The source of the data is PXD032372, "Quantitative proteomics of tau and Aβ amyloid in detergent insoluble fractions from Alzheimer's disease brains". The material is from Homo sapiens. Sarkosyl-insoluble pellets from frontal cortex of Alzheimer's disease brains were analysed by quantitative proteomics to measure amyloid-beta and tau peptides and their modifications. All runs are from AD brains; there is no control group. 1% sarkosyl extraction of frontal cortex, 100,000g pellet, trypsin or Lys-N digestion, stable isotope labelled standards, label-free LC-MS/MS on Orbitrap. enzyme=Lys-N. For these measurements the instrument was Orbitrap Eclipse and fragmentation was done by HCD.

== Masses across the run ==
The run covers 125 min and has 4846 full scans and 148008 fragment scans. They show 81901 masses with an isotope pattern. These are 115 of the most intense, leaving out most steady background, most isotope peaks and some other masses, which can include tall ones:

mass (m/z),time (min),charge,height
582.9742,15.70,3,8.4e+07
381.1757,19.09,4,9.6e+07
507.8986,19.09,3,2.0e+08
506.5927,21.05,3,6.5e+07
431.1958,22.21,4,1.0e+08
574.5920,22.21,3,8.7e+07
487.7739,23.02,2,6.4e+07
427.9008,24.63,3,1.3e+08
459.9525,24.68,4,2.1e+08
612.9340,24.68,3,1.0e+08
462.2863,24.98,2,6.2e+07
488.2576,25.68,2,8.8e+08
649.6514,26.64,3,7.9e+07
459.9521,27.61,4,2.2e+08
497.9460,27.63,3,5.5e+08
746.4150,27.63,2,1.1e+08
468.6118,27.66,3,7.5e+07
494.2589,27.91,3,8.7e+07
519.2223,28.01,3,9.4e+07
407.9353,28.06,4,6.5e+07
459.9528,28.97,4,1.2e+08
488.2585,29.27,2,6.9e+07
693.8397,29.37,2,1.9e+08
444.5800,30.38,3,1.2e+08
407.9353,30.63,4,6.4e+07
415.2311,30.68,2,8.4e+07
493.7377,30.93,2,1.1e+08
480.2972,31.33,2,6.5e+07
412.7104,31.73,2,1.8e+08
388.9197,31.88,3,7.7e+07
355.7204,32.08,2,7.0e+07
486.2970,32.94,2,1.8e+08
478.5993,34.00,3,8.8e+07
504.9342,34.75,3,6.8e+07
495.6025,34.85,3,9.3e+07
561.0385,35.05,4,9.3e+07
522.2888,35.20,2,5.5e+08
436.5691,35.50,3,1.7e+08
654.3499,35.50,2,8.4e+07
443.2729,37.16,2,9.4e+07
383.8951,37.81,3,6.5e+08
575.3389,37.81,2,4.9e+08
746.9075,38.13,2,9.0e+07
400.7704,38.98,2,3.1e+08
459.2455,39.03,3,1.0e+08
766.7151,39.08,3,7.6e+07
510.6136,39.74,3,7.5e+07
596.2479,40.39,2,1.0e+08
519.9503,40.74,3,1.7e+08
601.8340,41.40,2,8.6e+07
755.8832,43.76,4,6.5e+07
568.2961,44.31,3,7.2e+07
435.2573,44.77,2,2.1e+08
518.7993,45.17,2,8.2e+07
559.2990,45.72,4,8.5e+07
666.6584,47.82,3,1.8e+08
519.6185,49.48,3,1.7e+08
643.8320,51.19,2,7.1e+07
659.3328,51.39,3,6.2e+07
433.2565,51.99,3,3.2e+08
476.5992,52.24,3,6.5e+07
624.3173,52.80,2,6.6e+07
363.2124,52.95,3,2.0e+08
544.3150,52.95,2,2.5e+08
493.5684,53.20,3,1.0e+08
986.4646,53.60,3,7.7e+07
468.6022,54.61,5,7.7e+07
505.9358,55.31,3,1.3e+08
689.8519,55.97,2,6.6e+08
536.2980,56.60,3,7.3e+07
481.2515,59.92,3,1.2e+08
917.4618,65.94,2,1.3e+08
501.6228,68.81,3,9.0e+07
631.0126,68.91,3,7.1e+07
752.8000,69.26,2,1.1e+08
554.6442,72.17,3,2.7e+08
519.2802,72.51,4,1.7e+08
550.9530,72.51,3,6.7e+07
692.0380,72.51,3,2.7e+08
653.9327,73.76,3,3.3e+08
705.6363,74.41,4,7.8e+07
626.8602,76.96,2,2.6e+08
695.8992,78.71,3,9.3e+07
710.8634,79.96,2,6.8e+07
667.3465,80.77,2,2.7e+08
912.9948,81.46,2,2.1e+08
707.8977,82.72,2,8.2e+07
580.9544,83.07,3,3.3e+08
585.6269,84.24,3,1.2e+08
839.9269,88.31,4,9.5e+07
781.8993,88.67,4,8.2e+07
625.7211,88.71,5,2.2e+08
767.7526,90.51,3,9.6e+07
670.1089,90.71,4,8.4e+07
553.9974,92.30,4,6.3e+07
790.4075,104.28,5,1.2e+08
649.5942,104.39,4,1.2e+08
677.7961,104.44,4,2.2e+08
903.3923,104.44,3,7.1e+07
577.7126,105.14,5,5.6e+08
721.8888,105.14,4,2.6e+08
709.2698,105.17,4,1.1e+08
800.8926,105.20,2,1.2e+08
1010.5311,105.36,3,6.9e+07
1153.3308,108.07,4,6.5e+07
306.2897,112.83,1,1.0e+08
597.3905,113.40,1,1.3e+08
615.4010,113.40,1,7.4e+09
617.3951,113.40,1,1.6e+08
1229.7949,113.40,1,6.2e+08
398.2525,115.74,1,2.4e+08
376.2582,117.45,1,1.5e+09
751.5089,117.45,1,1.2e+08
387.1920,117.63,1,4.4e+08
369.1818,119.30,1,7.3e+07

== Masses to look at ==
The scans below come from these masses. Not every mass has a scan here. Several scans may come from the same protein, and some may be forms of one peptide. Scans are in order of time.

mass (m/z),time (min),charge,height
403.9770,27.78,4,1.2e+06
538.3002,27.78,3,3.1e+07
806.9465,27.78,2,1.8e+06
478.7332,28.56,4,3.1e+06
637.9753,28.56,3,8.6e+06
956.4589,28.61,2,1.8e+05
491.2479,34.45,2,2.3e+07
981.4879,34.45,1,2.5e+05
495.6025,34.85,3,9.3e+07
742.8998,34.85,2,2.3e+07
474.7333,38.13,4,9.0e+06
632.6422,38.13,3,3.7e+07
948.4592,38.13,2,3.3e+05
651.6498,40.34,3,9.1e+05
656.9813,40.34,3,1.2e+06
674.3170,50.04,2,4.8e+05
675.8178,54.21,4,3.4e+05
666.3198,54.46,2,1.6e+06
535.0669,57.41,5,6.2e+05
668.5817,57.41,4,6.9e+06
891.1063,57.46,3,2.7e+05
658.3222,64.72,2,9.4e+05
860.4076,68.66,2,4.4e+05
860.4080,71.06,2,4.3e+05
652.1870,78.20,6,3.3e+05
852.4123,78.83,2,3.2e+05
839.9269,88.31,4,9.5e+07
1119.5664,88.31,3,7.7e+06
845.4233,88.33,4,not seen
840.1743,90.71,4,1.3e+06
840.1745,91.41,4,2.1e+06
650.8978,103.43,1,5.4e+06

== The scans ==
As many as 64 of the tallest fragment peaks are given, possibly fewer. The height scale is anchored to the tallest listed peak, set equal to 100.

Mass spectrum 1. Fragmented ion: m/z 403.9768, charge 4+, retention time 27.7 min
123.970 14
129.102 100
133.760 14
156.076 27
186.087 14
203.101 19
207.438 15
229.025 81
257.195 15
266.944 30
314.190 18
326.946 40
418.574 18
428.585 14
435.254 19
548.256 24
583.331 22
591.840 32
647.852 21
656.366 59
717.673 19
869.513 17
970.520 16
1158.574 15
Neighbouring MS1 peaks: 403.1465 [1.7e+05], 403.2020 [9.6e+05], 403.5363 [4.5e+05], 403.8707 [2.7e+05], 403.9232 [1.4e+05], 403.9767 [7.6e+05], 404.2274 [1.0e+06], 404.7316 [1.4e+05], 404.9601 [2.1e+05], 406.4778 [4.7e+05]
Best match: KKQIEELKGQEVSP (high, 90%)
Peak identities: b2++ 129.102; b11++ 656.366; b10++ 591.840; b10-NH3++ 583.331; b11-NH3++ 647.852; y2 203.101; b7++ 435.254; b5++ 314.190; b7 869.513; b2 257.195; int(GQ) 186.087

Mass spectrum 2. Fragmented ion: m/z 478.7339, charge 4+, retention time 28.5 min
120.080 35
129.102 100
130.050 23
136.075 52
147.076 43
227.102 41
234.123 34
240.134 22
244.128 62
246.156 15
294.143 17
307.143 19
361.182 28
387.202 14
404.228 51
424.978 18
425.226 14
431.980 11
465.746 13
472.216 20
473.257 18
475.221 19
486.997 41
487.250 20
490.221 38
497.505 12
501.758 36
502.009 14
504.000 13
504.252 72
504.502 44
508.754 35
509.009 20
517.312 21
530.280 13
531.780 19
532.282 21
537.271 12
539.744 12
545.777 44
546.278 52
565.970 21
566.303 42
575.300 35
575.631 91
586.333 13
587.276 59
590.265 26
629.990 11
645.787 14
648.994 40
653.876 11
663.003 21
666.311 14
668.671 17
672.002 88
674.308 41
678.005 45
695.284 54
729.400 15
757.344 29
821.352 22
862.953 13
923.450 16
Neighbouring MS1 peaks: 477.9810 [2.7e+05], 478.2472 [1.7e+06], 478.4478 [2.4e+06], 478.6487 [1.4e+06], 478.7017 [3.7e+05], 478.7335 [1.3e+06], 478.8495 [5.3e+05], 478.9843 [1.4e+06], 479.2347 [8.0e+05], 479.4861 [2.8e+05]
Best match: KQFLSETEKM(+15.99)SPEDRA (very high, 99%)
Peak identities: y5 587.276; b3 404.228; y6 674.308; y4 490.221; b2-H2O++ 120.080; y7-CH4SO 757.344; y3 361.182; y10++ 590.265; b2-NH3 240.134; y7 821.352; b4 517.312; y4-H2O 472.216; y8++ 475.221; y5++ 294.143; y2 246.156; y11-H2O++ 645.787; b3-NH3 387.202; b5-H2O 586.333; y9++ 539.744

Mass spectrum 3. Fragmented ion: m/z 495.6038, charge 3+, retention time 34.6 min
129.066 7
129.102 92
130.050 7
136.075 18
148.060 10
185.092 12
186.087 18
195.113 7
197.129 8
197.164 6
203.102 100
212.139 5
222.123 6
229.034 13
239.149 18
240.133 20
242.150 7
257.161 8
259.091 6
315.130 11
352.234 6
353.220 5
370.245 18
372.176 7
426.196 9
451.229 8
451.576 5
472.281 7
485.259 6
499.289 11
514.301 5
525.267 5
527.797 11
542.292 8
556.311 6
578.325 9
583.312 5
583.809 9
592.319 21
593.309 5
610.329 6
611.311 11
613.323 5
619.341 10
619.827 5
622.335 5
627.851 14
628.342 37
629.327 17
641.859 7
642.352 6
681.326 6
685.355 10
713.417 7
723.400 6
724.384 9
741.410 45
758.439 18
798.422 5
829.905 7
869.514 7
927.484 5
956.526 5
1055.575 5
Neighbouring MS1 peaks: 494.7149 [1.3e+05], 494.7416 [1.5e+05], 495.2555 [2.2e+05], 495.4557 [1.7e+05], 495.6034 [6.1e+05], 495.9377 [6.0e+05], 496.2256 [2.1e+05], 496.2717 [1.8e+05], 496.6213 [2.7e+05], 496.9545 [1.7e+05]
Relative to scan 1, this peptide measures about 128.09 Da lighter. The peaks in common include scan 1's y2. Moved by the same mass, divided by the ion's charge: that scan's b7 to 741.410 (b6 here), b10++ to 527.797 (b9++ here), b11++ to 592.319 (b10++ here).
Best match: KQIEELKGQEVSP (very high, 99%)
Peak identities: y2 203.102; b6 741.410; b10++ 592.319; b2-NH3 240.133; b3 370.245; b2-H2O 239.149; int(GQ) 186.087; y2-H2O 185.092; b4 499.289; b5-NH3 611.311; b9++ 527.797; int(GQE) 315.130; b6-NH3 724.384; b10-NH3++ 583.809; b2 257.161; a6 713.417; b7 869.514; b11++ 641.859; int(IEE) 372.176; int(QI) 242.150; b5-H2O 610.329; int(EE) 259.091; b6-H2O 723.400; int(IEEL) 485.259; b3-H2O 352.234; b10-H2O++ 583.312; b3-NH3 353.220

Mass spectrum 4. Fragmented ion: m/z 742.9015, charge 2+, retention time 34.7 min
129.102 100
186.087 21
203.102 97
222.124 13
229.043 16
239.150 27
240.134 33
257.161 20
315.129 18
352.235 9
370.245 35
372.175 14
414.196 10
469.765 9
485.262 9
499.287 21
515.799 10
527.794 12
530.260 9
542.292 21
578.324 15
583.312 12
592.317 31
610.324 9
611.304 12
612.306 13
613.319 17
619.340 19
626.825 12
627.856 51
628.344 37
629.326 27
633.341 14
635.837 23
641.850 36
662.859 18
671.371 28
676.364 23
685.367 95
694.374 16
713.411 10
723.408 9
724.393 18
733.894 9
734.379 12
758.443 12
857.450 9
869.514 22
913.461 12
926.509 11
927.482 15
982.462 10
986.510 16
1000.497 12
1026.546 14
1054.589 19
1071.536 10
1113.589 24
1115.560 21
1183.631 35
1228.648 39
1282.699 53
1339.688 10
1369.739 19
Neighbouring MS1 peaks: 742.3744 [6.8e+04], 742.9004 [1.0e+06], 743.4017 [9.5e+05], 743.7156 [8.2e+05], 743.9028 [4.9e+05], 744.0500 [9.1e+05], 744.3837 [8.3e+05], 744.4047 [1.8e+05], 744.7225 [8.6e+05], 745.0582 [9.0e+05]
The same neutral mass as scan 3, at another charge and at about the same time. Shared peaks include that scan's b2, b3, b4, b7, b9++, b10++, b11++ and y2.
Best match: KQIEELKGQEVSP (very high, 99%)
Peak identities: y2 203.102; b12++ 685.367; b11 1282.699; y11 1228.648; b11++ 641.850; b10 1183.631; b3 370.245; b2-NH3 240.134; b10++ 592.317; b2-H2O 239.150; b12-H2O++ 676.364; b7 869.514; y10 1115.560; int(GQ) 186.087; b4 499.287; b2 257.161; b12 1369.739; b9 1054.589; b6-NH3 724.393; int(GQE) 315.129; y9 986.510; int(IEE) 372.175; b11-NH3++ 633.341; b9++ 527.794; precursor-NH3++ 734.379; b10-H2O++ 583.312; b5-NH3 611.304; y12-NH3 1339.688; int(GQEV) 414.196; b6-H2O 723.408; b3-H2O 352.235; int(IEEL) 485.262; b5-H2O 610.324; precursor-H2O++ 733.894

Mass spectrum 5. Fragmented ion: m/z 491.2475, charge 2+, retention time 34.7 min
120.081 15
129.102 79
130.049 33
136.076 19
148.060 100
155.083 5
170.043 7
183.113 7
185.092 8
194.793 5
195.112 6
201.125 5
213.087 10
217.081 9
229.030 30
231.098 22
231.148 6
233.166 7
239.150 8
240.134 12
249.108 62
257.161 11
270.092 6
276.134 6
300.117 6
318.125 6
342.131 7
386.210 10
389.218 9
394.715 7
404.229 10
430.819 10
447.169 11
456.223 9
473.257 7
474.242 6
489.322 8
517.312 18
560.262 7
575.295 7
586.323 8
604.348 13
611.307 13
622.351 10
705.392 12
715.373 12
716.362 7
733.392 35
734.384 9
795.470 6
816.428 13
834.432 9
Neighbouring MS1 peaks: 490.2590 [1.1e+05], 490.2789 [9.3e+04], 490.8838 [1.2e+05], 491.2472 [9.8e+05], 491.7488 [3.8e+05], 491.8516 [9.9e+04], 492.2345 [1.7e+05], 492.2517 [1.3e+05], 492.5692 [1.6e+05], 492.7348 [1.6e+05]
Best match: KQFLSETE (very high, 99%)
Peak identities: y1 148.060; y2 249.108; b6 733.392; y1-H2O 130.049; y2-H2O 231.098; b4 517.312; imm. F 120.081; b5 604.348; b7-H2O 816.428; a6 705.392; b2-NH3 240.134; b6-H2O 715.373; b2 257.161; y4-H2O 447.169; b3 404.229; b7 834.432; int(SE) 217.081; int(QFL) 389.218; a4 489.322; b2-H2O 239.150; b6-NH3 716.362; int(LS-H2O) 183.113; y5-H2O 560.262; int(QF) 276.134; int(LS) 201.125

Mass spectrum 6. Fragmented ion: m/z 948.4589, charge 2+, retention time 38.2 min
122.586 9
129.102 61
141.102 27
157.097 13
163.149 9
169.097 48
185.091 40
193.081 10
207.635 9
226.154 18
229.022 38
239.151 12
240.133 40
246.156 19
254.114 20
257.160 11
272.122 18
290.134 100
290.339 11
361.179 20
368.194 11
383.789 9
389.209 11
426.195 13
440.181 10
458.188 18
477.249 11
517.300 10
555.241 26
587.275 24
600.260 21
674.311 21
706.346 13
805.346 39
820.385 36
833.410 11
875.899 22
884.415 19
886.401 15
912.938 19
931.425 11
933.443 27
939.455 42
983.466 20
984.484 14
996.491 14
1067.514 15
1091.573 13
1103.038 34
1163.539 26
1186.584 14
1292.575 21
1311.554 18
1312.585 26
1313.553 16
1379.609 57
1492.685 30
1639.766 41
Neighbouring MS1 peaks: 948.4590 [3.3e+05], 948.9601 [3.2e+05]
Compared with scan 2, the neutral mass is about 16.00 Da lighter. Shared peaks include that scan's y2, y3, y5 and y6. Moved by the same mass: scan 2's y7 to 805.346.
Best match: KQFLSETEKMSPEDRA (very high, 99%)
Peak identities: y12 1379.609; precursor-H2O++ 939.455; y14 1639.766; b2-NH3 240.133; y7 805.346; y14++ 820.385; y13 1492.685; y8 933.443; y10 1163.539; y5 587.275; y15-NH3++ 875.899; y6 674.311; y11 1292.575; y3 361.179; y2 246.156; y15++ 884.415; b9 1091.573; b2-H2O 239.151; b2 257.160

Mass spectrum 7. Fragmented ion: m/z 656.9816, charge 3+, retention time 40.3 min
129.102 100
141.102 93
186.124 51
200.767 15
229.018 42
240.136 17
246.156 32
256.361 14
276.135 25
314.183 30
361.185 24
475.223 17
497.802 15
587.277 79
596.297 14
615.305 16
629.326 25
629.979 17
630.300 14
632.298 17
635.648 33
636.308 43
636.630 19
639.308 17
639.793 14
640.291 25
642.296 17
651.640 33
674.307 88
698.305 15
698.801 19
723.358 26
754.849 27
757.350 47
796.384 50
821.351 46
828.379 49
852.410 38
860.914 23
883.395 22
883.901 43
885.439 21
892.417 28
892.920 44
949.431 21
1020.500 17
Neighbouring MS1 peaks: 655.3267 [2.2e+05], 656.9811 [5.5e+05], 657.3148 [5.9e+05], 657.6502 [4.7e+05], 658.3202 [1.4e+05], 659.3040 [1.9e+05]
Compared with scan 2, this peptide measures about 57.02 Da heavier. Recurring here: scan 2's y2, y3, y5, y6, y7 and y8++.
Best match: (+57.02)-KQFLSETEKM(+15.99)SPEDRA (low, 50%); or K(+57.02)QFLSETEKM(+15.99)SPEDRA (low, 40%)
Peak identities, assuming the first: y6 674.307; y5 587.277; b1 186.124; y14-CH4SO++ 796.384; y14++ 828.379; y7-CH4SO 757.350; y7 821.351; y15++ M+1 892.920; y15-NH3++ 883.901; precursor-CH4SO+++ 635.648; y2 246.156; b2 314.183; y15++ 892.417; y13++ 754.849; int(QF) 276.135; y3 361.185; y15-H2O++ 883.395; y8-CH4SO 885.439; y8 949.431; y12++ M+1 698.801; b10-H2O++ 639.308; y8++ 475.223; b8 1020.500; y12++ 698.305

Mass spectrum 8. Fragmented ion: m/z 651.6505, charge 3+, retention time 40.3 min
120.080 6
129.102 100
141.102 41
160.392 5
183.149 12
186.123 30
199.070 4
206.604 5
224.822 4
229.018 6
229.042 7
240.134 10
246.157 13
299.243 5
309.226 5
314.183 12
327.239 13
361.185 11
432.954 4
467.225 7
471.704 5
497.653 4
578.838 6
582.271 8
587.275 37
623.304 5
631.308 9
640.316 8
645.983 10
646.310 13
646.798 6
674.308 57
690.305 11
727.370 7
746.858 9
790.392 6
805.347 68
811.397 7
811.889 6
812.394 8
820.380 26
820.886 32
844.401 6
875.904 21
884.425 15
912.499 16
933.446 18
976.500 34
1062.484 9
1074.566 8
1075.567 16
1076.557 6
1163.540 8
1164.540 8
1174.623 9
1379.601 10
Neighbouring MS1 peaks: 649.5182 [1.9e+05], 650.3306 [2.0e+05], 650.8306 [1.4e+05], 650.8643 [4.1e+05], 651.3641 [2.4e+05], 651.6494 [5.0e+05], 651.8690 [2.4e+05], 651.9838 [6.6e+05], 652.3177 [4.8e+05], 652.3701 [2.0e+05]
Relative to scan 6, the neutral mass is about 57.03 Da heavier. Shared peaks include that scan's y5, y6, y7, y8, y10, y12, y14++ and y15++. Moved by the same mass: scan 6's b2 to 314.183.
Best match: (+57.02)-KQFLSETEKMSPEDRA (low, 60%); or K(+57.02)QFLSETEKMSPEDRA (very low, 30%)
Peak identities, assuming the first: y7 805.347; y6 674.308; y5 587.275; y14++ M+1 820.886; b1 186.123; y14++ 820.380; y15-NH3++ 875.904; y8 933.446; y15++ 884.425; y2 246.157; b2 314.183; y12++ 690.305; y3 361.185; precursor-NH3+++ 645.983; y12 1379.601; b10-H2O++ 631.308; y13++ 746.858; y9 1062.484; y10++ 582.271; y10 M+1 1164.540; b10++ 640.316; y10 1163.540; y8++ 467.225; imm. F 120.080; y11++ 646.798

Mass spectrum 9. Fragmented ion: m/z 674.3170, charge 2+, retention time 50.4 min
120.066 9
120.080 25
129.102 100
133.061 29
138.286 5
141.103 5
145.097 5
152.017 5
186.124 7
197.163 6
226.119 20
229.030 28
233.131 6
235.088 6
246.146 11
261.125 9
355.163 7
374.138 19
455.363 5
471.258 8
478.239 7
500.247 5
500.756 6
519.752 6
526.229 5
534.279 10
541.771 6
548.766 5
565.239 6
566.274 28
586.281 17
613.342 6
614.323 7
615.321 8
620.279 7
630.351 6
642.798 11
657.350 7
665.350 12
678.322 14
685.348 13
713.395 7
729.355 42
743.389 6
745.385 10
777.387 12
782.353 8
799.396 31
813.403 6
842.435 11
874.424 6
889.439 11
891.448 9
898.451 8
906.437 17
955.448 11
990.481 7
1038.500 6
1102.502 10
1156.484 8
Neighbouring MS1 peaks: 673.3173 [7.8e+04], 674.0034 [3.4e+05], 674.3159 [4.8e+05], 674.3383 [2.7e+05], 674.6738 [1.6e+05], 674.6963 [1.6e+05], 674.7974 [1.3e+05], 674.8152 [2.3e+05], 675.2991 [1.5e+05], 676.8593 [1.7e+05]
Best match: KPM(+15.99)EINPEM(+15.99)LN (very high, 99%)
Peak identities: b6 729.355; y1 133.061; b8 955.448; y2 246.146; b9 1102.502; b5 615.321; b8++ 478.239; b9-CH4SO 1038.500
Likely co-fragmented peptide: KAAAEDVNVTFEDQQKIN/3 at m/z 674.00, with b5 471.258; y6 745.385; b8 799.396; y7 874.424

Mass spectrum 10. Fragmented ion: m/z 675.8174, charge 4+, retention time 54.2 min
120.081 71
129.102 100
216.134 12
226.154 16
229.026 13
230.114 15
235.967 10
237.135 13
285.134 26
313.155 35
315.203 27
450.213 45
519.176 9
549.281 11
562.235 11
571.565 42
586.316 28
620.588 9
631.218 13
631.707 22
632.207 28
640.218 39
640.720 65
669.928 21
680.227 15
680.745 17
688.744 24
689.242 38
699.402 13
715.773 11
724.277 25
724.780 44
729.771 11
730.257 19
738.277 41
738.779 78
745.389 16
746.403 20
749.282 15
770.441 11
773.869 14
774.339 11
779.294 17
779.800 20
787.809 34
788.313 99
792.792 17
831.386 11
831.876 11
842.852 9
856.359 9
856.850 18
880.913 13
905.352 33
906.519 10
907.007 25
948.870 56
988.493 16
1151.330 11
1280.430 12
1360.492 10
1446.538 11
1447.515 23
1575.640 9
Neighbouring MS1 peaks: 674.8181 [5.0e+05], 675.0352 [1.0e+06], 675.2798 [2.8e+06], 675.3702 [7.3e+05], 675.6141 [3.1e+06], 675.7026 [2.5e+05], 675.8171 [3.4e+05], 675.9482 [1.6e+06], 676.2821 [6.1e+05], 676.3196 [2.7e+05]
Best match: KKAAAPAPEEEM(+15.99)DEC(+57.02)EQALAAEPKA (low, 60%)
Peak identities: b2++ 129.102; y6 586.316; y3 315.203; y7 699.402; y8 770.441

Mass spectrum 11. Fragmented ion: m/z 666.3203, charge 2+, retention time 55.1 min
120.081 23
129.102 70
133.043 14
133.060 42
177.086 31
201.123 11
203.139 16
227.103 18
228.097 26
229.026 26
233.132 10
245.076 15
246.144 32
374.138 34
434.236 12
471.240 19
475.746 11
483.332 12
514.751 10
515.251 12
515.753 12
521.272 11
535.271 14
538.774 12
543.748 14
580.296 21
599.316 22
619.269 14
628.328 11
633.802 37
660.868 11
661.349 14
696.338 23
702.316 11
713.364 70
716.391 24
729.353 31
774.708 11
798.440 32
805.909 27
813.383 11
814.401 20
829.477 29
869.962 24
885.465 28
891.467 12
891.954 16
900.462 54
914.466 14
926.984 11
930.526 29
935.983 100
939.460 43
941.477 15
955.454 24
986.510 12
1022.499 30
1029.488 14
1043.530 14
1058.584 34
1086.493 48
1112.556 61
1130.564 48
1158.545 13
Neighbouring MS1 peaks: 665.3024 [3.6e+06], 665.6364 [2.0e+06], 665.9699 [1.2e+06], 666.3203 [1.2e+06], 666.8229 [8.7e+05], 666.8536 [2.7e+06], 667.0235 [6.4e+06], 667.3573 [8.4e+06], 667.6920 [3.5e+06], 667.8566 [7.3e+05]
Relative to scan 9, this peptide measures about 15.99 Da lighter. Recurring here: scan 9's y1 and y2. Moved by the same mass: that scan's b5 to 599.316, b6 to 713.364, b8 to 939.460, b9 to 1086.493.
Best match: KPMEINPEM(+15.99)LN (very high, 99%)
Peak identities: b6 713.364; b9 1086.493; b8 939.460; y1 133.060; y2 246.144; b9-CH4SO 1022.499; b6-NH3 696.338; b5 599.316; y5 619.269; b9++ 543.748
Likely co-fragmented peptide: KGILAADESTGSIA/2 at m/z 666.85, with y2 203.139; y6 535.271; b9 885.465; b10 986.510; b11 1043.530; b12 1130.564

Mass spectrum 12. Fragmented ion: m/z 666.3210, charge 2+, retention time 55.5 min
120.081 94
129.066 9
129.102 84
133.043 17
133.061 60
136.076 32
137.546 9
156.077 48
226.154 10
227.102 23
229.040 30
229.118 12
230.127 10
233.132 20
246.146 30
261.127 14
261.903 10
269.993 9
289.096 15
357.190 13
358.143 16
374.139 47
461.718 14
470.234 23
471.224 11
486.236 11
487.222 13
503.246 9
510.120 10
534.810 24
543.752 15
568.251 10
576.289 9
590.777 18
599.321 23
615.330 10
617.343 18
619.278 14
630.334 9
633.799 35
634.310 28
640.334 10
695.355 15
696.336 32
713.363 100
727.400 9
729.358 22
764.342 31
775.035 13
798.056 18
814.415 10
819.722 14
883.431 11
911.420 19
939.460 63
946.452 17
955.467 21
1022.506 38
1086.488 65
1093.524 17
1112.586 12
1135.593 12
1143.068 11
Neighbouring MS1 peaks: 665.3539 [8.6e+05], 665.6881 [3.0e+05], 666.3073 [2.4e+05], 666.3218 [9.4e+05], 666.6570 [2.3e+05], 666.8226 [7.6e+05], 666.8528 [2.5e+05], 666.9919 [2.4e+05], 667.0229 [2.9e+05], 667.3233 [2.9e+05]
Same precursor as scan 11 and at about the same time. Recurring here: scan 11's b5, b6, b8, b9, b9++, y1, y2 and y5.
Best match: KPMEINPEM(+15.99)LN (very high, 99%)
Peak identities: b6 713.363; b9 1086.488; b8 939.460; y1 133.061; int(PEM(+15.99)) 374.139; b6-NH3 696.336; y2 246.146; b8++ 470.234; b5 599.321; int(PME) 358.143; b9++ 543.752; b6-H2O 695.355; y5 619.278; b8-NH3++ 461.718; int(PEM(+15.99)L) 487.222; b3 357.190; y2-NH3 229.118; b4 486.236; int(PMEI) 471.224; b2 226.154

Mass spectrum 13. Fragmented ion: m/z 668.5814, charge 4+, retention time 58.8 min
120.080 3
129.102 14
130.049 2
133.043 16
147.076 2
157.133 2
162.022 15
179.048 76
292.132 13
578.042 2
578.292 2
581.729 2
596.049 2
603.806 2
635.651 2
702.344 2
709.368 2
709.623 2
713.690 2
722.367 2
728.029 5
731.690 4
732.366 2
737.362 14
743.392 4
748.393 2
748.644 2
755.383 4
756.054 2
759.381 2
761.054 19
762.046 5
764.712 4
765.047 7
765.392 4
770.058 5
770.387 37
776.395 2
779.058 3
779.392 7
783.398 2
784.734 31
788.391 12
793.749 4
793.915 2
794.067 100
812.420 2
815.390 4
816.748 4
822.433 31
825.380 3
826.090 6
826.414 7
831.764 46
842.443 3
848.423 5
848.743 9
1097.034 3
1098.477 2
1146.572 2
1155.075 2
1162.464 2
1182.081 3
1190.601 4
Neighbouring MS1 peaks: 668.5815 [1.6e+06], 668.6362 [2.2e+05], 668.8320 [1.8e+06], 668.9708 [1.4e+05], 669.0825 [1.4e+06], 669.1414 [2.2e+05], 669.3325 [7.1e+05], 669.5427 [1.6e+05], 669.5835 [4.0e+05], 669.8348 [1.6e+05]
Best match: KVC(+57.02)REFTEREQGEVRFSAVALC(+57.02) (very high, 99%)
Peak identities: b20+++ 794.067; y1 179.048; b21+++ 831.764; b19+++ 770.387; imm. C(cam) 133.043; b18+++ 737.362; y2 292.132; y21+++ 848.423; y19+++ 762.046; y20+++ 815.390; b20++ 1190.601; b18-NH3++ 1097.034; b20-NH3++ 1182.081; b13++ 825.380; imm. F 120.080; b11++ 732.366; b19-NH3++ 1146.572; b17+++ 713.690; b9++ 603.806; b19++ 1155.075; b15+++ 635.651

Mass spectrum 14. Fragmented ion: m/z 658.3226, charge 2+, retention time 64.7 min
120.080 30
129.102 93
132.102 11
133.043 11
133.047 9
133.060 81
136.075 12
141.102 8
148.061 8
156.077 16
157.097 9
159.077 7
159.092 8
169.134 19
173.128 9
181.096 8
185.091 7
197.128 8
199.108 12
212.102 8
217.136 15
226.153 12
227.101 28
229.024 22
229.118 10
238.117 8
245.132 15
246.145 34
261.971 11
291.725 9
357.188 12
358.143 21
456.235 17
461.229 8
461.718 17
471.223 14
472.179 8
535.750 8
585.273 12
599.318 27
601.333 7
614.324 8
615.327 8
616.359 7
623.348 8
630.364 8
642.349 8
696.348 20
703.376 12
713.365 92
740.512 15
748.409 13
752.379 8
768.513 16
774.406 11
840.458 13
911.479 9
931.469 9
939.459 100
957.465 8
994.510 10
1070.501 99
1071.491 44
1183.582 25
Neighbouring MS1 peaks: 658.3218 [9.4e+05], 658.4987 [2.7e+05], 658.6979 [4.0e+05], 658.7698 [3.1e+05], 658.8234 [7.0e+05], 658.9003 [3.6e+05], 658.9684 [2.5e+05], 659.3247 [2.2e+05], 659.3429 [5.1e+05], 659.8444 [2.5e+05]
Relative to scan 11, the neutral mass is about 16.00 Da lighter. The peaks in common include that scan's b5, b6, b8, y1 and y2. Moved by the same mass, divided by the ion's charge: that scan's b9 to 1070.501, b9++ to 535.750.
Best match: KPMEINPEMLN (very high, 99%)
Peak identities: b8 939.459; b9 1070.501; b6 713.365; y1 133.060; y2 246.145; int(PE) 227.101; b5 599.318; b10 1183.582; int(PME) 358.143; b8-NH3++ 461.718; int(ML-CO) 217.136; int(ML) 245.132; int(PMEI) 471.223; int(PE-CO) 199.108; b6++ 357.188; y5-H2O 585.273; b2 226.153; y2-NH3 229.118; int(NP) 212.102; b8-H2O++ 461.229; b9++ 535.750

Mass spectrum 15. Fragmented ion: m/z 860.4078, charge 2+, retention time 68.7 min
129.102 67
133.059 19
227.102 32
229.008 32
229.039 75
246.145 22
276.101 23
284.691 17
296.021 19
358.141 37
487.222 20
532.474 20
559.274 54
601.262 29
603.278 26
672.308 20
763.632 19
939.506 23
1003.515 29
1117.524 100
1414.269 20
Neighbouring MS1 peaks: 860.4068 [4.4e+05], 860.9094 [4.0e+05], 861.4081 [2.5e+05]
Compared with scan 14, the neutral mass is about 404.17 Da heavier. Recurring here: scan 14's y1 and y2. Shifted by that mass, divided by the ion's charge: scan 14's b6 to 1117.524 (b9 here), b6++ to 559.274 (b9++ here).
Best match: M(+15.99)QLKPM(+15.99)EINPEMLN (high, 90%)
Peak identities: b9 1117.524; b9++ 559.274; int(PEM) 358.141; int(PE) 227.102; int(PM(+15.99)EIN) 601.262; b8 1003.515; y5 603.278; b2 276.101; y2 246.145; b11++ 672.308; int(PM(+15.99)EI) 487.222; y1 133.059

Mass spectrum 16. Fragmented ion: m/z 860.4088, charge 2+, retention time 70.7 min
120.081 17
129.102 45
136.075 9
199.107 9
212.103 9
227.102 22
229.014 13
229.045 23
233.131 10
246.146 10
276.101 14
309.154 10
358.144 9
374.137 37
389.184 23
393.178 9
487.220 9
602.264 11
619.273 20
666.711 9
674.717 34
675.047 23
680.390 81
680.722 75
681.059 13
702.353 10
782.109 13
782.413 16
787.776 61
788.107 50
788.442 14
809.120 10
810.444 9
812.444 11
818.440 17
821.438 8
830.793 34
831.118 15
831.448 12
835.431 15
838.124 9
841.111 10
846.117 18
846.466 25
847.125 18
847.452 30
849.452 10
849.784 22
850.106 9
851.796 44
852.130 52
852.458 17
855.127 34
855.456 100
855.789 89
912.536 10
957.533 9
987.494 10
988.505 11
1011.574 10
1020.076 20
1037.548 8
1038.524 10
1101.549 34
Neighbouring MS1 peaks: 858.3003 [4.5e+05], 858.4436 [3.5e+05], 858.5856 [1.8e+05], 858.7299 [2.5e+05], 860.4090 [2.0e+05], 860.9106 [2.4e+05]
Against scan 9, this peptide measures about 372.18 Da heavier. The peaks in common include scan 9's y2. Moved by the same mass: scan 9's b5 to 987.494 (b8 here), b6 to 1101.549 (b9 here).
Best match: M(+15.99)QLKPMEINPEM(+15.99)LN (high, 90%)
Peak identities: b9 1101.549; b3 389.184; y5 619.273; b2 276.101; b8 M+1 988.505; y2 246.146; b8 987.494; y3 393.178; b2-CH4SO 212.103; b9-CH4SO 1037.548

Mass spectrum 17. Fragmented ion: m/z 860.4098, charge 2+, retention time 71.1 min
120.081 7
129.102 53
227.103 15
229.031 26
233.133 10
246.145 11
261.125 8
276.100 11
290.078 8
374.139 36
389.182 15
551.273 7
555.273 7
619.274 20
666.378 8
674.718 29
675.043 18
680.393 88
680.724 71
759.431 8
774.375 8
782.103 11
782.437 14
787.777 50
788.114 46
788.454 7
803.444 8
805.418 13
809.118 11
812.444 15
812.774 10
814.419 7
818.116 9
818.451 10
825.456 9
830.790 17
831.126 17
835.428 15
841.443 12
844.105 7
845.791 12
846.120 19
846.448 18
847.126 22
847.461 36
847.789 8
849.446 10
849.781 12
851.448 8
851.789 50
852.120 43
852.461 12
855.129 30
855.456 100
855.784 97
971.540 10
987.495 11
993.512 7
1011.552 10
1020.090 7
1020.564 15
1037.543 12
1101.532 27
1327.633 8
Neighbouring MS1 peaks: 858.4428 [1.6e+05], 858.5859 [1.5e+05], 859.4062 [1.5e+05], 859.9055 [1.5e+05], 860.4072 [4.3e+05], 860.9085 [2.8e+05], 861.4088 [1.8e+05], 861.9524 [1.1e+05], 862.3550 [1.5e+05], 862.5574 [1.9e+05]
Same precursor as scan 16 and at about the same time. The peaks in common include scan 16's b2, b3, b8, b9, y2 and y5.
Best match: M(+15.99)QLKPMEINPEM(+15.99)LN (high, 90%)
Peak identities: b9 1101.532; y5 619.274; b3 389.182; b9-CH4SO 1037.543; b8 987.495; b2 276.100; y2 246.145; b11 1327.633; y5-CH4SO 555.273; b9++ 551.273

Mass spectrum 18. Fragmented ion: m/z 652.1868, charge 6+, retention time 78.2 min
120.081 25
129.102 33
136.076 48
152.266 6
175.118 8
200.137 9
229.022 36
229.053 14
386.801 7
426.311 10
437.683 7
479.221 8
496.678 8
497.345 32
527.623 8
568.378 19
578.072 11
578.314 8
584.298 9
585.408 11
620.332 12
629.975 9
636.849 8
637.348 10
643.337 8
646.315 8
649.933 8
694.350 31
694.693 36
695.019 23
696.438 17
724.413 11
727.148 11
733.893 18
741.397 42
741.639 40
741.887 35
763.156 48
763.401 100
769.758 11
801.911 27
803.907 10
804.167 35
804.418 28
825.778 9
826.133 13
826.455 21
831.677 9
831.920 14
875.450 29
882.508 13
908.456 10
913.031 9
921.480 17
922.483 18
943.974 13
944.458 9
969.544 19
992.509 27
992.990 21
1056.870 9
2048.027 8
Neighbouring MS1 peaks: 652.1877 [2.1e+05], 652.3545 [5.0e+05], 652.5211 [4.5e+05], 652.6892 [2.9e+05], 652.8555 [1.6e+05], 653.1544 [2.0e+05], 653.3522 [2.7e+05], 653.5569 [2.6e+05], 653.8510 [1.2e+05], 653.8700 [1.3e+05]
Best match: KALIAAQYSGAQVRVLSAPPHFHFGQTNRTPEFLR (high, 90%)
Peak identities: imm. Y 136.076; b5 497.345; y17+++ 694.350; y14++ 875.450; y16++ 992.509; y13++ 801.911; imm. F 120.081; b6 568.378; b7 696.438; y15++ 943.974; b4 426.311; b2 200.137; y1 175.118

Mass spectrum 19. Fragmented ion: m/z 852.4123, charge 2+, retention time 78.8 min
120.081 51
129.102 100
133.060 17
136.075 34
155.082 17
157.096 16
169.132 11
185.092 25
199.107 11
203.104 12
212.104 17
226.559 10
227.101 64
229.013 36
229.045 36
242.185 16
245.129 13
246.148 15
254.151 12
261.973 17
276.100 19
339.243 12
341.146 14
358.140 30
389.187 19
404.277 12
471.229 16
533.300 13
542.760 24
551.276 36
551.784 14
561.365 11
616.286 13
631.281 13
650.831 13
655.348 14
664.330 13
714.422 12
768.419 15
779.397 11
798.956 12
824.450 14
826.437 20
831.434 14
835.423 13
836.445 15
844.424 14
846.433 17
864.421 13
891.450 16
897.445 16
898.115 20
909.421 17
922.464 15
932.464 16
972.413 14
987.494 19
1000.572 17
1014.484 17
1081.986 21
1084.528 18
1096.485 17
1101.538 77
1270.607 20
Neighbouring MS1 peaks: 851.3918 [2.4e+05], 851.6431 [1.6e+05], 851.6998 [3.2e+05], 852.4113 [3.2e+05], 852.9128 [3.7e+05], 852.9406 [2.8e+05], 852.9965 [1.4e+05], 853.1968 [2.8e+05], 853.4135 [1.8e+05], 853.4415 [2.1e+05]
Relative to scan 15, the neutral mass is about 15.99 Da lighter. Shared peaks include scan 15's b2, y1 and y2. Moved by the same mass, divided by the ion's charge: scan 15's b9 to 1101.538, b9++ to 551.276.
Best match: M(+15.99)QLKPMEINPEMLN (very high, 98%)
Peak identities: b9 1101.538; b9++ 551.276; b9-NH3++ 542.760; b2 276.100; b3 389.187; b8 987.494; b9-NH3 1084.528; b2-CH4SO 212.104; y1 133.060; y2 246.148; b11++ 664.330

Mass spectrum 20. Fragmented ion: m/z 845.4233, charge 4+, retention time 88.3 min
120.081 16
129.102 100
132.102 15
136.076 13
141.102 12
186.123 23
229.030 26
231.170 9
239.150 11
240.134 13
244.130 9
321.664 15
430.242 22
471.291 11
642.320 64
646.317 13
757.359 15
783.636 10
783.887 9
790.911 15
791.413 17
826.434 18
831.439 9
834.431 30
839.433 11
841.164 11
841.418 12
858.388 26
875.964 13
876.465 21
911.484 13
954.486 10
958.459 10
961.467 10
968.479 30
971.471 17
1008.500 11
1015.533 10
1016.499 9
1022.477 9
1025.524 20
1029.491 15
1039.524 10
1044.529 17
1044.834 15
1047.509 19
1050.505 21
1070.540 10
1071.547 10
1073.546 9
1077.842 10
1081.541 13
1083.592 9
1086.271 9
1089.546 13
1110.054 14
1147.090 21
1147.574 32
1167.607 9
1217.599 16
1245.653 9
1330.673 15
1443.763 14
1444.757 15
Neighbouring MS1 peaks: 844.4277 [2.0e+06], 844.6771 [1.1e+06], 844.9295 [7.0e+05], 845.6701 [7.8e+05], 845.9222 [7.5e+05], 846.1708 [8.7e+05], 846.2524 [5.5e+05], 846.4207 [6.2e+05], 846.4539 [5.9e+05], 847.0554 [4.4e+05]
Best match: KQTIGNSC(+57.02)GTIGLIHAVANNQDKLGFEDGSVL and a sodium ion in place of a proton (+21.982 Da), position not fixed by the fragments (high, 90%)
Peak identities: y18++ 968.479; b22++ 1147.090; b17++ M+1 876.465; b20++ 1025.524; b10 1047.509; b16++ 826.434; b15++ M+1 791.413; b2-H2O++ 120.081; b12 1217.599; y1 132.102; b10-H2O 1029.491; b13 1330.673; b15++ 790.911; b14 M+1 1444.757; y21++ 1110.054; b14 1443.763; b17++ 875.964; b21++ 1089.546; b18++ 911.484; b2-NH3 240.134; y20++ 1081.541; precursor-NH3++++ M+1 841.418; b2-H2O 239.150; b4 471.291; precursor-NH3++++ 841.164; y9 958.459; y19-NH3++ 1016.499; y2 231.170; y24++ 1245.653; int(GSV) 244.130

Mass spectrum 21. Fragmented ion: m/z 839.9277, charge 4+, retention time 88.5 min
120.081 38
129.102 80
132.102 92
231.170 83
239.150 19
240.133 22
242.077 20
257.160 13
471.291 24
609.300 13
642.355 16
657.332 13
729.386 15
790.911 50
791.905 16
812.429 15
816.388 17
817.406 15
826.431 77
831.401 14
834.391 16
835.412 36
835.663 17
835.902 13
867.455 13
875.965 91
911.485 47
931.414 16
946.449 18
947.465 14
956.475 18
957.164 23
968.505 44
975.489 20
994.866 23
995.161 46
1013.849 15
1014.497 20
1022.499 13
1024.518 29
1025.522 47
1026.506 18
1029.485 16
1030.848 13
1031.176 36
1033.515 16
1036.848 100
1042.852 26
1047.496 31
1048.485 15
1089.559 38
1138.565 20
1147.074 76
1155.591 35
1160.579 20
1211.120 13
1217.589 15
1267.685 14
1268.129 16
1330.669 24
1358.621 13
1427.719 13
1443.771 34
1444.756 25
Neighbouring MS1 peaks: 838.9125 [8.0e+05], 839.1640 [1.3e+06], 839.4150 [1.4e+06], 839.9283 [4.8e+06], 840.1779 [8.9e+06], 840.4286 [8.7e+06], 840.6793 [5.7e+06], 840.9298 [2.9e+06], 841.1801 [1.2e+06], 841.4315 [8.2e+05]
Compared with scan 20, the neutral mass is about 21.98 Da lighter. The peaks in common include that scan's b16++, b17++, b18++, b20++, b21++, b22++, y1 and y2.
Best match: KQTIGNSC(+57.02)GTIGLIHAVANNQDKLGFEDGSVL (very high, 99%)
Peak identities: y1 132.102; b17++ 875.965; y2 231.170; b16++ 826.431; b22++ 1147.074; b15++ 790.911; b20++ 1025.522; b18++ 911.485; b19++ 968.505; b21++ 1089.559; b2-H2O++ 120.081; precursor-H2O++++ 835.412; y22++ 1155.591; b14 1443.771; b10 1047.496; b30+++ 1042.852; b13 1330.669; b4 471.291; b2-NH3 240.133; b22-NH3++ 1138.565; b11 1160.579; b2-H2O 239.150; b9 946.449; b27+++ 956.475; precursor-NH3++++ 835.663; b10-H2O 1029.485; b6 642.355; b29+++ 1013.849; b12 1217.589; b7 729.386; b12++ 609.300; b23++ 1211.120; b13-NH3++ 657.332; b2 257.160; b17-NH3++ 867.455

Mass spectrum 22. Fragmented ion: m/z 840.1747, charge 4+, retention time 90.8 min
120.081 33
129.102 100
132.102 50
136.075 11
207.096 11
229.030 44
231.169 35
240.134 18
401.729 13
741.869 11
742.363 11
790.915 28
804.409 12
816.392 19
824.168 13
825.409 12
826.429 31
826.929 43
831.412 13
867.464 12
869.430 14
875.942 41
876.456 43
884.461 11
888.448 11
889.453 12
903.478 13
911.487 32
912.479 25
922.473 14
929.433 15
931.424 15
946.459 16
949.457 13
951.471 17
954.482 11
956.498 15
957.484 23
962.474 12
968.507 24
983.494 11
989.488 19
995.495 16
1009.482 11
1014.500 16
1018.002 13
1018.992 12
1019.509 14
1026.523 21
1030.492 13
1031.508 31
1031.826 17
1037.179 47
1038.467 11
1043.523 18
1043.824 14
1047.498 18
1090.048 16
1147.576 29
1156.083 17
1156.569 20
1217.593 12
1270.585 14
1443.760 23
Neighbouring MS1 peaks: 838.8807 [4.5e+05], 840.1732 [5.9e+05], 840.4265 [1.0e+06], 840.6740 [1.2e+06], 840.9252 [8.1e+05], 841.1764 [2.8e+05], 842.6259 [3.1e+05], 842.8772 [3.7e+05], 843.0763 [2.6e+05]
Compared with scan 21, the neutral mass is about 0.99 Da heavier. The peaks in common include scan 21's b12, b14, b15++, b16++, b18++, b19++, y1 and y2. Shifted by that mass, divided by the ion's charge: that scan's b21++ to 1090.048, b22++ to 1147.576, y22++ to 1156.083.
Best match: KQTIGNSC(+57.02)GTIGLIHAVANN(+0.98)QDKLGFEDGSVL (moderate, 65%); or KQTIGNSC(+57.02)GTIGLIHAVANNQ(+0.98)DKLGFEDGSVL (very low, 15%); or KQTIGNSC(+57.02)GTIGLIHAVAN(+0.98)NQDKLGFEDGSVL (very low, 5%)
Peak identities, assuming the first: y1 132.102; b16++ M+1 826.929; y2 231.169; b2-H2O++ 120.081; b18++ 911.487; b16++ 826.429; b22++ 1147.576; b15++ 790.915; b19++ 968.507; b14 1443.760; b10 1047.498; b2-NH3 240.134; y22++ 1156.083; b21++ 1090.048; y19++ 1014.500; y18-NH3++ 949.457; b17-NH3++ 867.464; b12 1217.593

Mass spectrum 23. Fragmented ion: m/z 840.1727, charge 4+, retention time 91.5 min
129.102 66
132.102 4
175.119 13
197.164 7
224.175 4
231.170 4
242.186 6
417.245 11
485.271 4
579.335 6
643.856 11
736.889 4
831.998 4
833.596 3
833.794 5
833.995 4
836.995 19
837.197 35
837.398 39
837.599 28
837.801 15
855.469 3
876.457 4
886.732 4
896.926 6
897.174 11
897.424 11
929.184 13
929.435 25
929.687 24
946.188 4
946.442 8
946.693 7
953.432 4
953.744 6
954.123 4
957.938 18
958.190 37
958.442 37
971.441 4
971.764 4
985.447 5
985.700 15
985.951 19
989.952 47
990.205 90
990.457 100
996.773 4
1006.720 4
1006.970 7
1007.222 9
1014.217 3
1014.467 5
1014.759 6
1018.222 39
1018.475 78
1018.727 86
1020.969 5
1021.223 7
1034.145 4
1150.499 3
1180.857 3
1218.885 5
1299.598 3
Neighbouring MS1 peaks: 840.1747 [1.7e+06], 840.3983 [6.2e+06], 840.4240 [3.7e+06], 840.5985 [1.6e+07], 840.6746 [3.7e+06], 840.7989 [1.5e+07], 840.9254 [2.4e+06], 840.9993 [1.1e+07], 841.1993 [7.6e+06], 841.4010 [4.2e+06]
Best match: KQTIGNSC(+57.02)GTIGLIHAVAN(+0.98)NQDKLGFEDGSVL (very low, 15%); or KQTIGNSC(+57.02)GTIGLIHAVANN(+0.98)QDKLGFEDGSVL (very low, 15%); or KQTIGN(+0.98)SC(+57.02)GTIGLIHAVANNQDKLGFEDGSVL (very low, 10%)
Peak identities, assuming the first: b9 946.442; y1 132.102; y2 231.170

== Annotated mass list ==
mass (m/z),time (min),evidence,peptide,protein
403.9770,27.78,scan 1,KKQIEELKGQEVSP,UCHL1
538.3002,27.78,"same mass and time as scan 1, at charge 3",KKQIEELKGQEVSP,UCHL1
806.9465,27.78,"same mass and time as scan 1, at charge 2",KKQIEELKGQEVSP,UCHL1
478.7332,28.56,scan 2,KQFLSETEKM(+15.99)SPEDRA,UCHL1
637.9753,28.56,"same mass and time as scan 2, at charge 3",KQFLSETEKM(+15.99)SPEDRA,UCHL1
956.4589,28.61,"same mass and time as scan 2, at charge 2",KQFLSETEKM(+15.99)SPEDRA,UCHL1
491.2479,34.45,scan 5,KQFLSETE,UCHL1
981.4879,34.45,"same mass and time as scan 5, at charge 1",KQFLSETE,UCHL1
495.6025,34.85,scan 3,KQIEELKGQEVSP,UCHL1
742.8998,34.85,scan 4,KQIEELKGQEVSP,UCHL1
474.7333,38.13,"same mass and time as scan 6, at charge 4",KQFLSETEKMSPEDRA,UCHL1
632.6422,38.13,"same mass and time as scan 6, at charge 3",KQFLSETEKMSPEDRA,UCHL1
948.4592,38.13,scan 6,KQFLSETEKMSPEDRA,UCHL1
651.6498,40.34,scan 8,(+57.02)-KQFLSETEKMSPEDRA (site uncertain),UCHL1
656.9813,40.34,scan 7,(+57.02)-KQFLSETEKM(+15.99)SPEDRA (site uncertain),UCHL1
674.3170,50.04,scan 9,KPM(+15.99)EINPEM(+15.99)LN,UCHL1
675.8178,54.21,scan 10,KKAAAPAPEEEM(+15.99)DEC(+57.02)EQALAAEPKA (uncertain),"EEF1G, if the peptide is right"
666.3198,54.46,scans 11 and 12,KPMEINPEM(+15.99)LN,UCHL1
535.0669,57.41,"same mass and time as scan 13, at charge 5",KVC(+57.02)REFTEREQGEVRFSAVALC(+57.02),UCHL1
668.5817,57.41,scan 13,KVC(+57.02)REFTEREQGEVRFSAVALC(+57.02),UCHL1
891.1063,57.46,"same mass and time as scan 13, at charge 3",KVC(+57.02)REFTEREQGEVRFSAVALC(+57.02),UCHL1
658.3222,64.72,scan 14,KPMEINPEMLN,UCHL1
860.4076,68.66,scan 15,M(+15.99)QLKPM(+15.99)EINPEMLN,UCHL1
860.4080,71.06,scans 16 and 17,M(+15.99)QLKPMEINPEM(+15.99)LN,UCHL1
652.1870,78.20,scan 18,KALIAAQYSGAQVRVLSAPPHFHFGQTNRTPEFLR,EEF1G
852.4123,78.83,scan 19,M(+15.99)QLKPMEINPEMLN,UCHL1
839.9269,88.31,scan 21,KQTIGNSC(+57.02)GTIGLIHAVANNQDKLGFEDGSVL,UCHL1
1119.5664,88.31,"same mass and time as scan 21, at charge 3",KQTIGNSC(+57.02)GTIGLIHAVANNQDKLGFEDGSVL,UCHL1
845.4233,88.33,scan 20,"KQTIGNSC(+57.02)GTIGLIHAVANNQDKLGFEDGSVL, carrying a sodium ion in place of a proton (+21.982 Da) at an undetermined site",UCHL1
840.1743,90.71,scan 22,KQTIGNSC(+57.02)GTIGLIHAVANN(+0.98)QDKLGFEDGSVL (site uncertain),UCHL1
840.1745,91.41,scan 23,KQTIGNSC(+57.02)GTIGLIHAVAN(+0.98)NQDKLGFEDGSVL (only a guess),"UCHL1, if the peptide is right"
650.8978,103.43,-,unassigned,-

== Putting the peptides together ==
- Scans 1, 2, 3, 4, 5, 6, 7, 8, 9, 11, 12, 13, 14, 15, 16, 17, 19, 20, 21 and 22: 8 peptides of Ubiquitin carboxyl-terminal hydrolase isozyme L1 (UCHL1, P09936). These scans cover residues 1-14, 64-77, 83-130 and 199-220 of its 223 residues. Scan 23 may belong here too.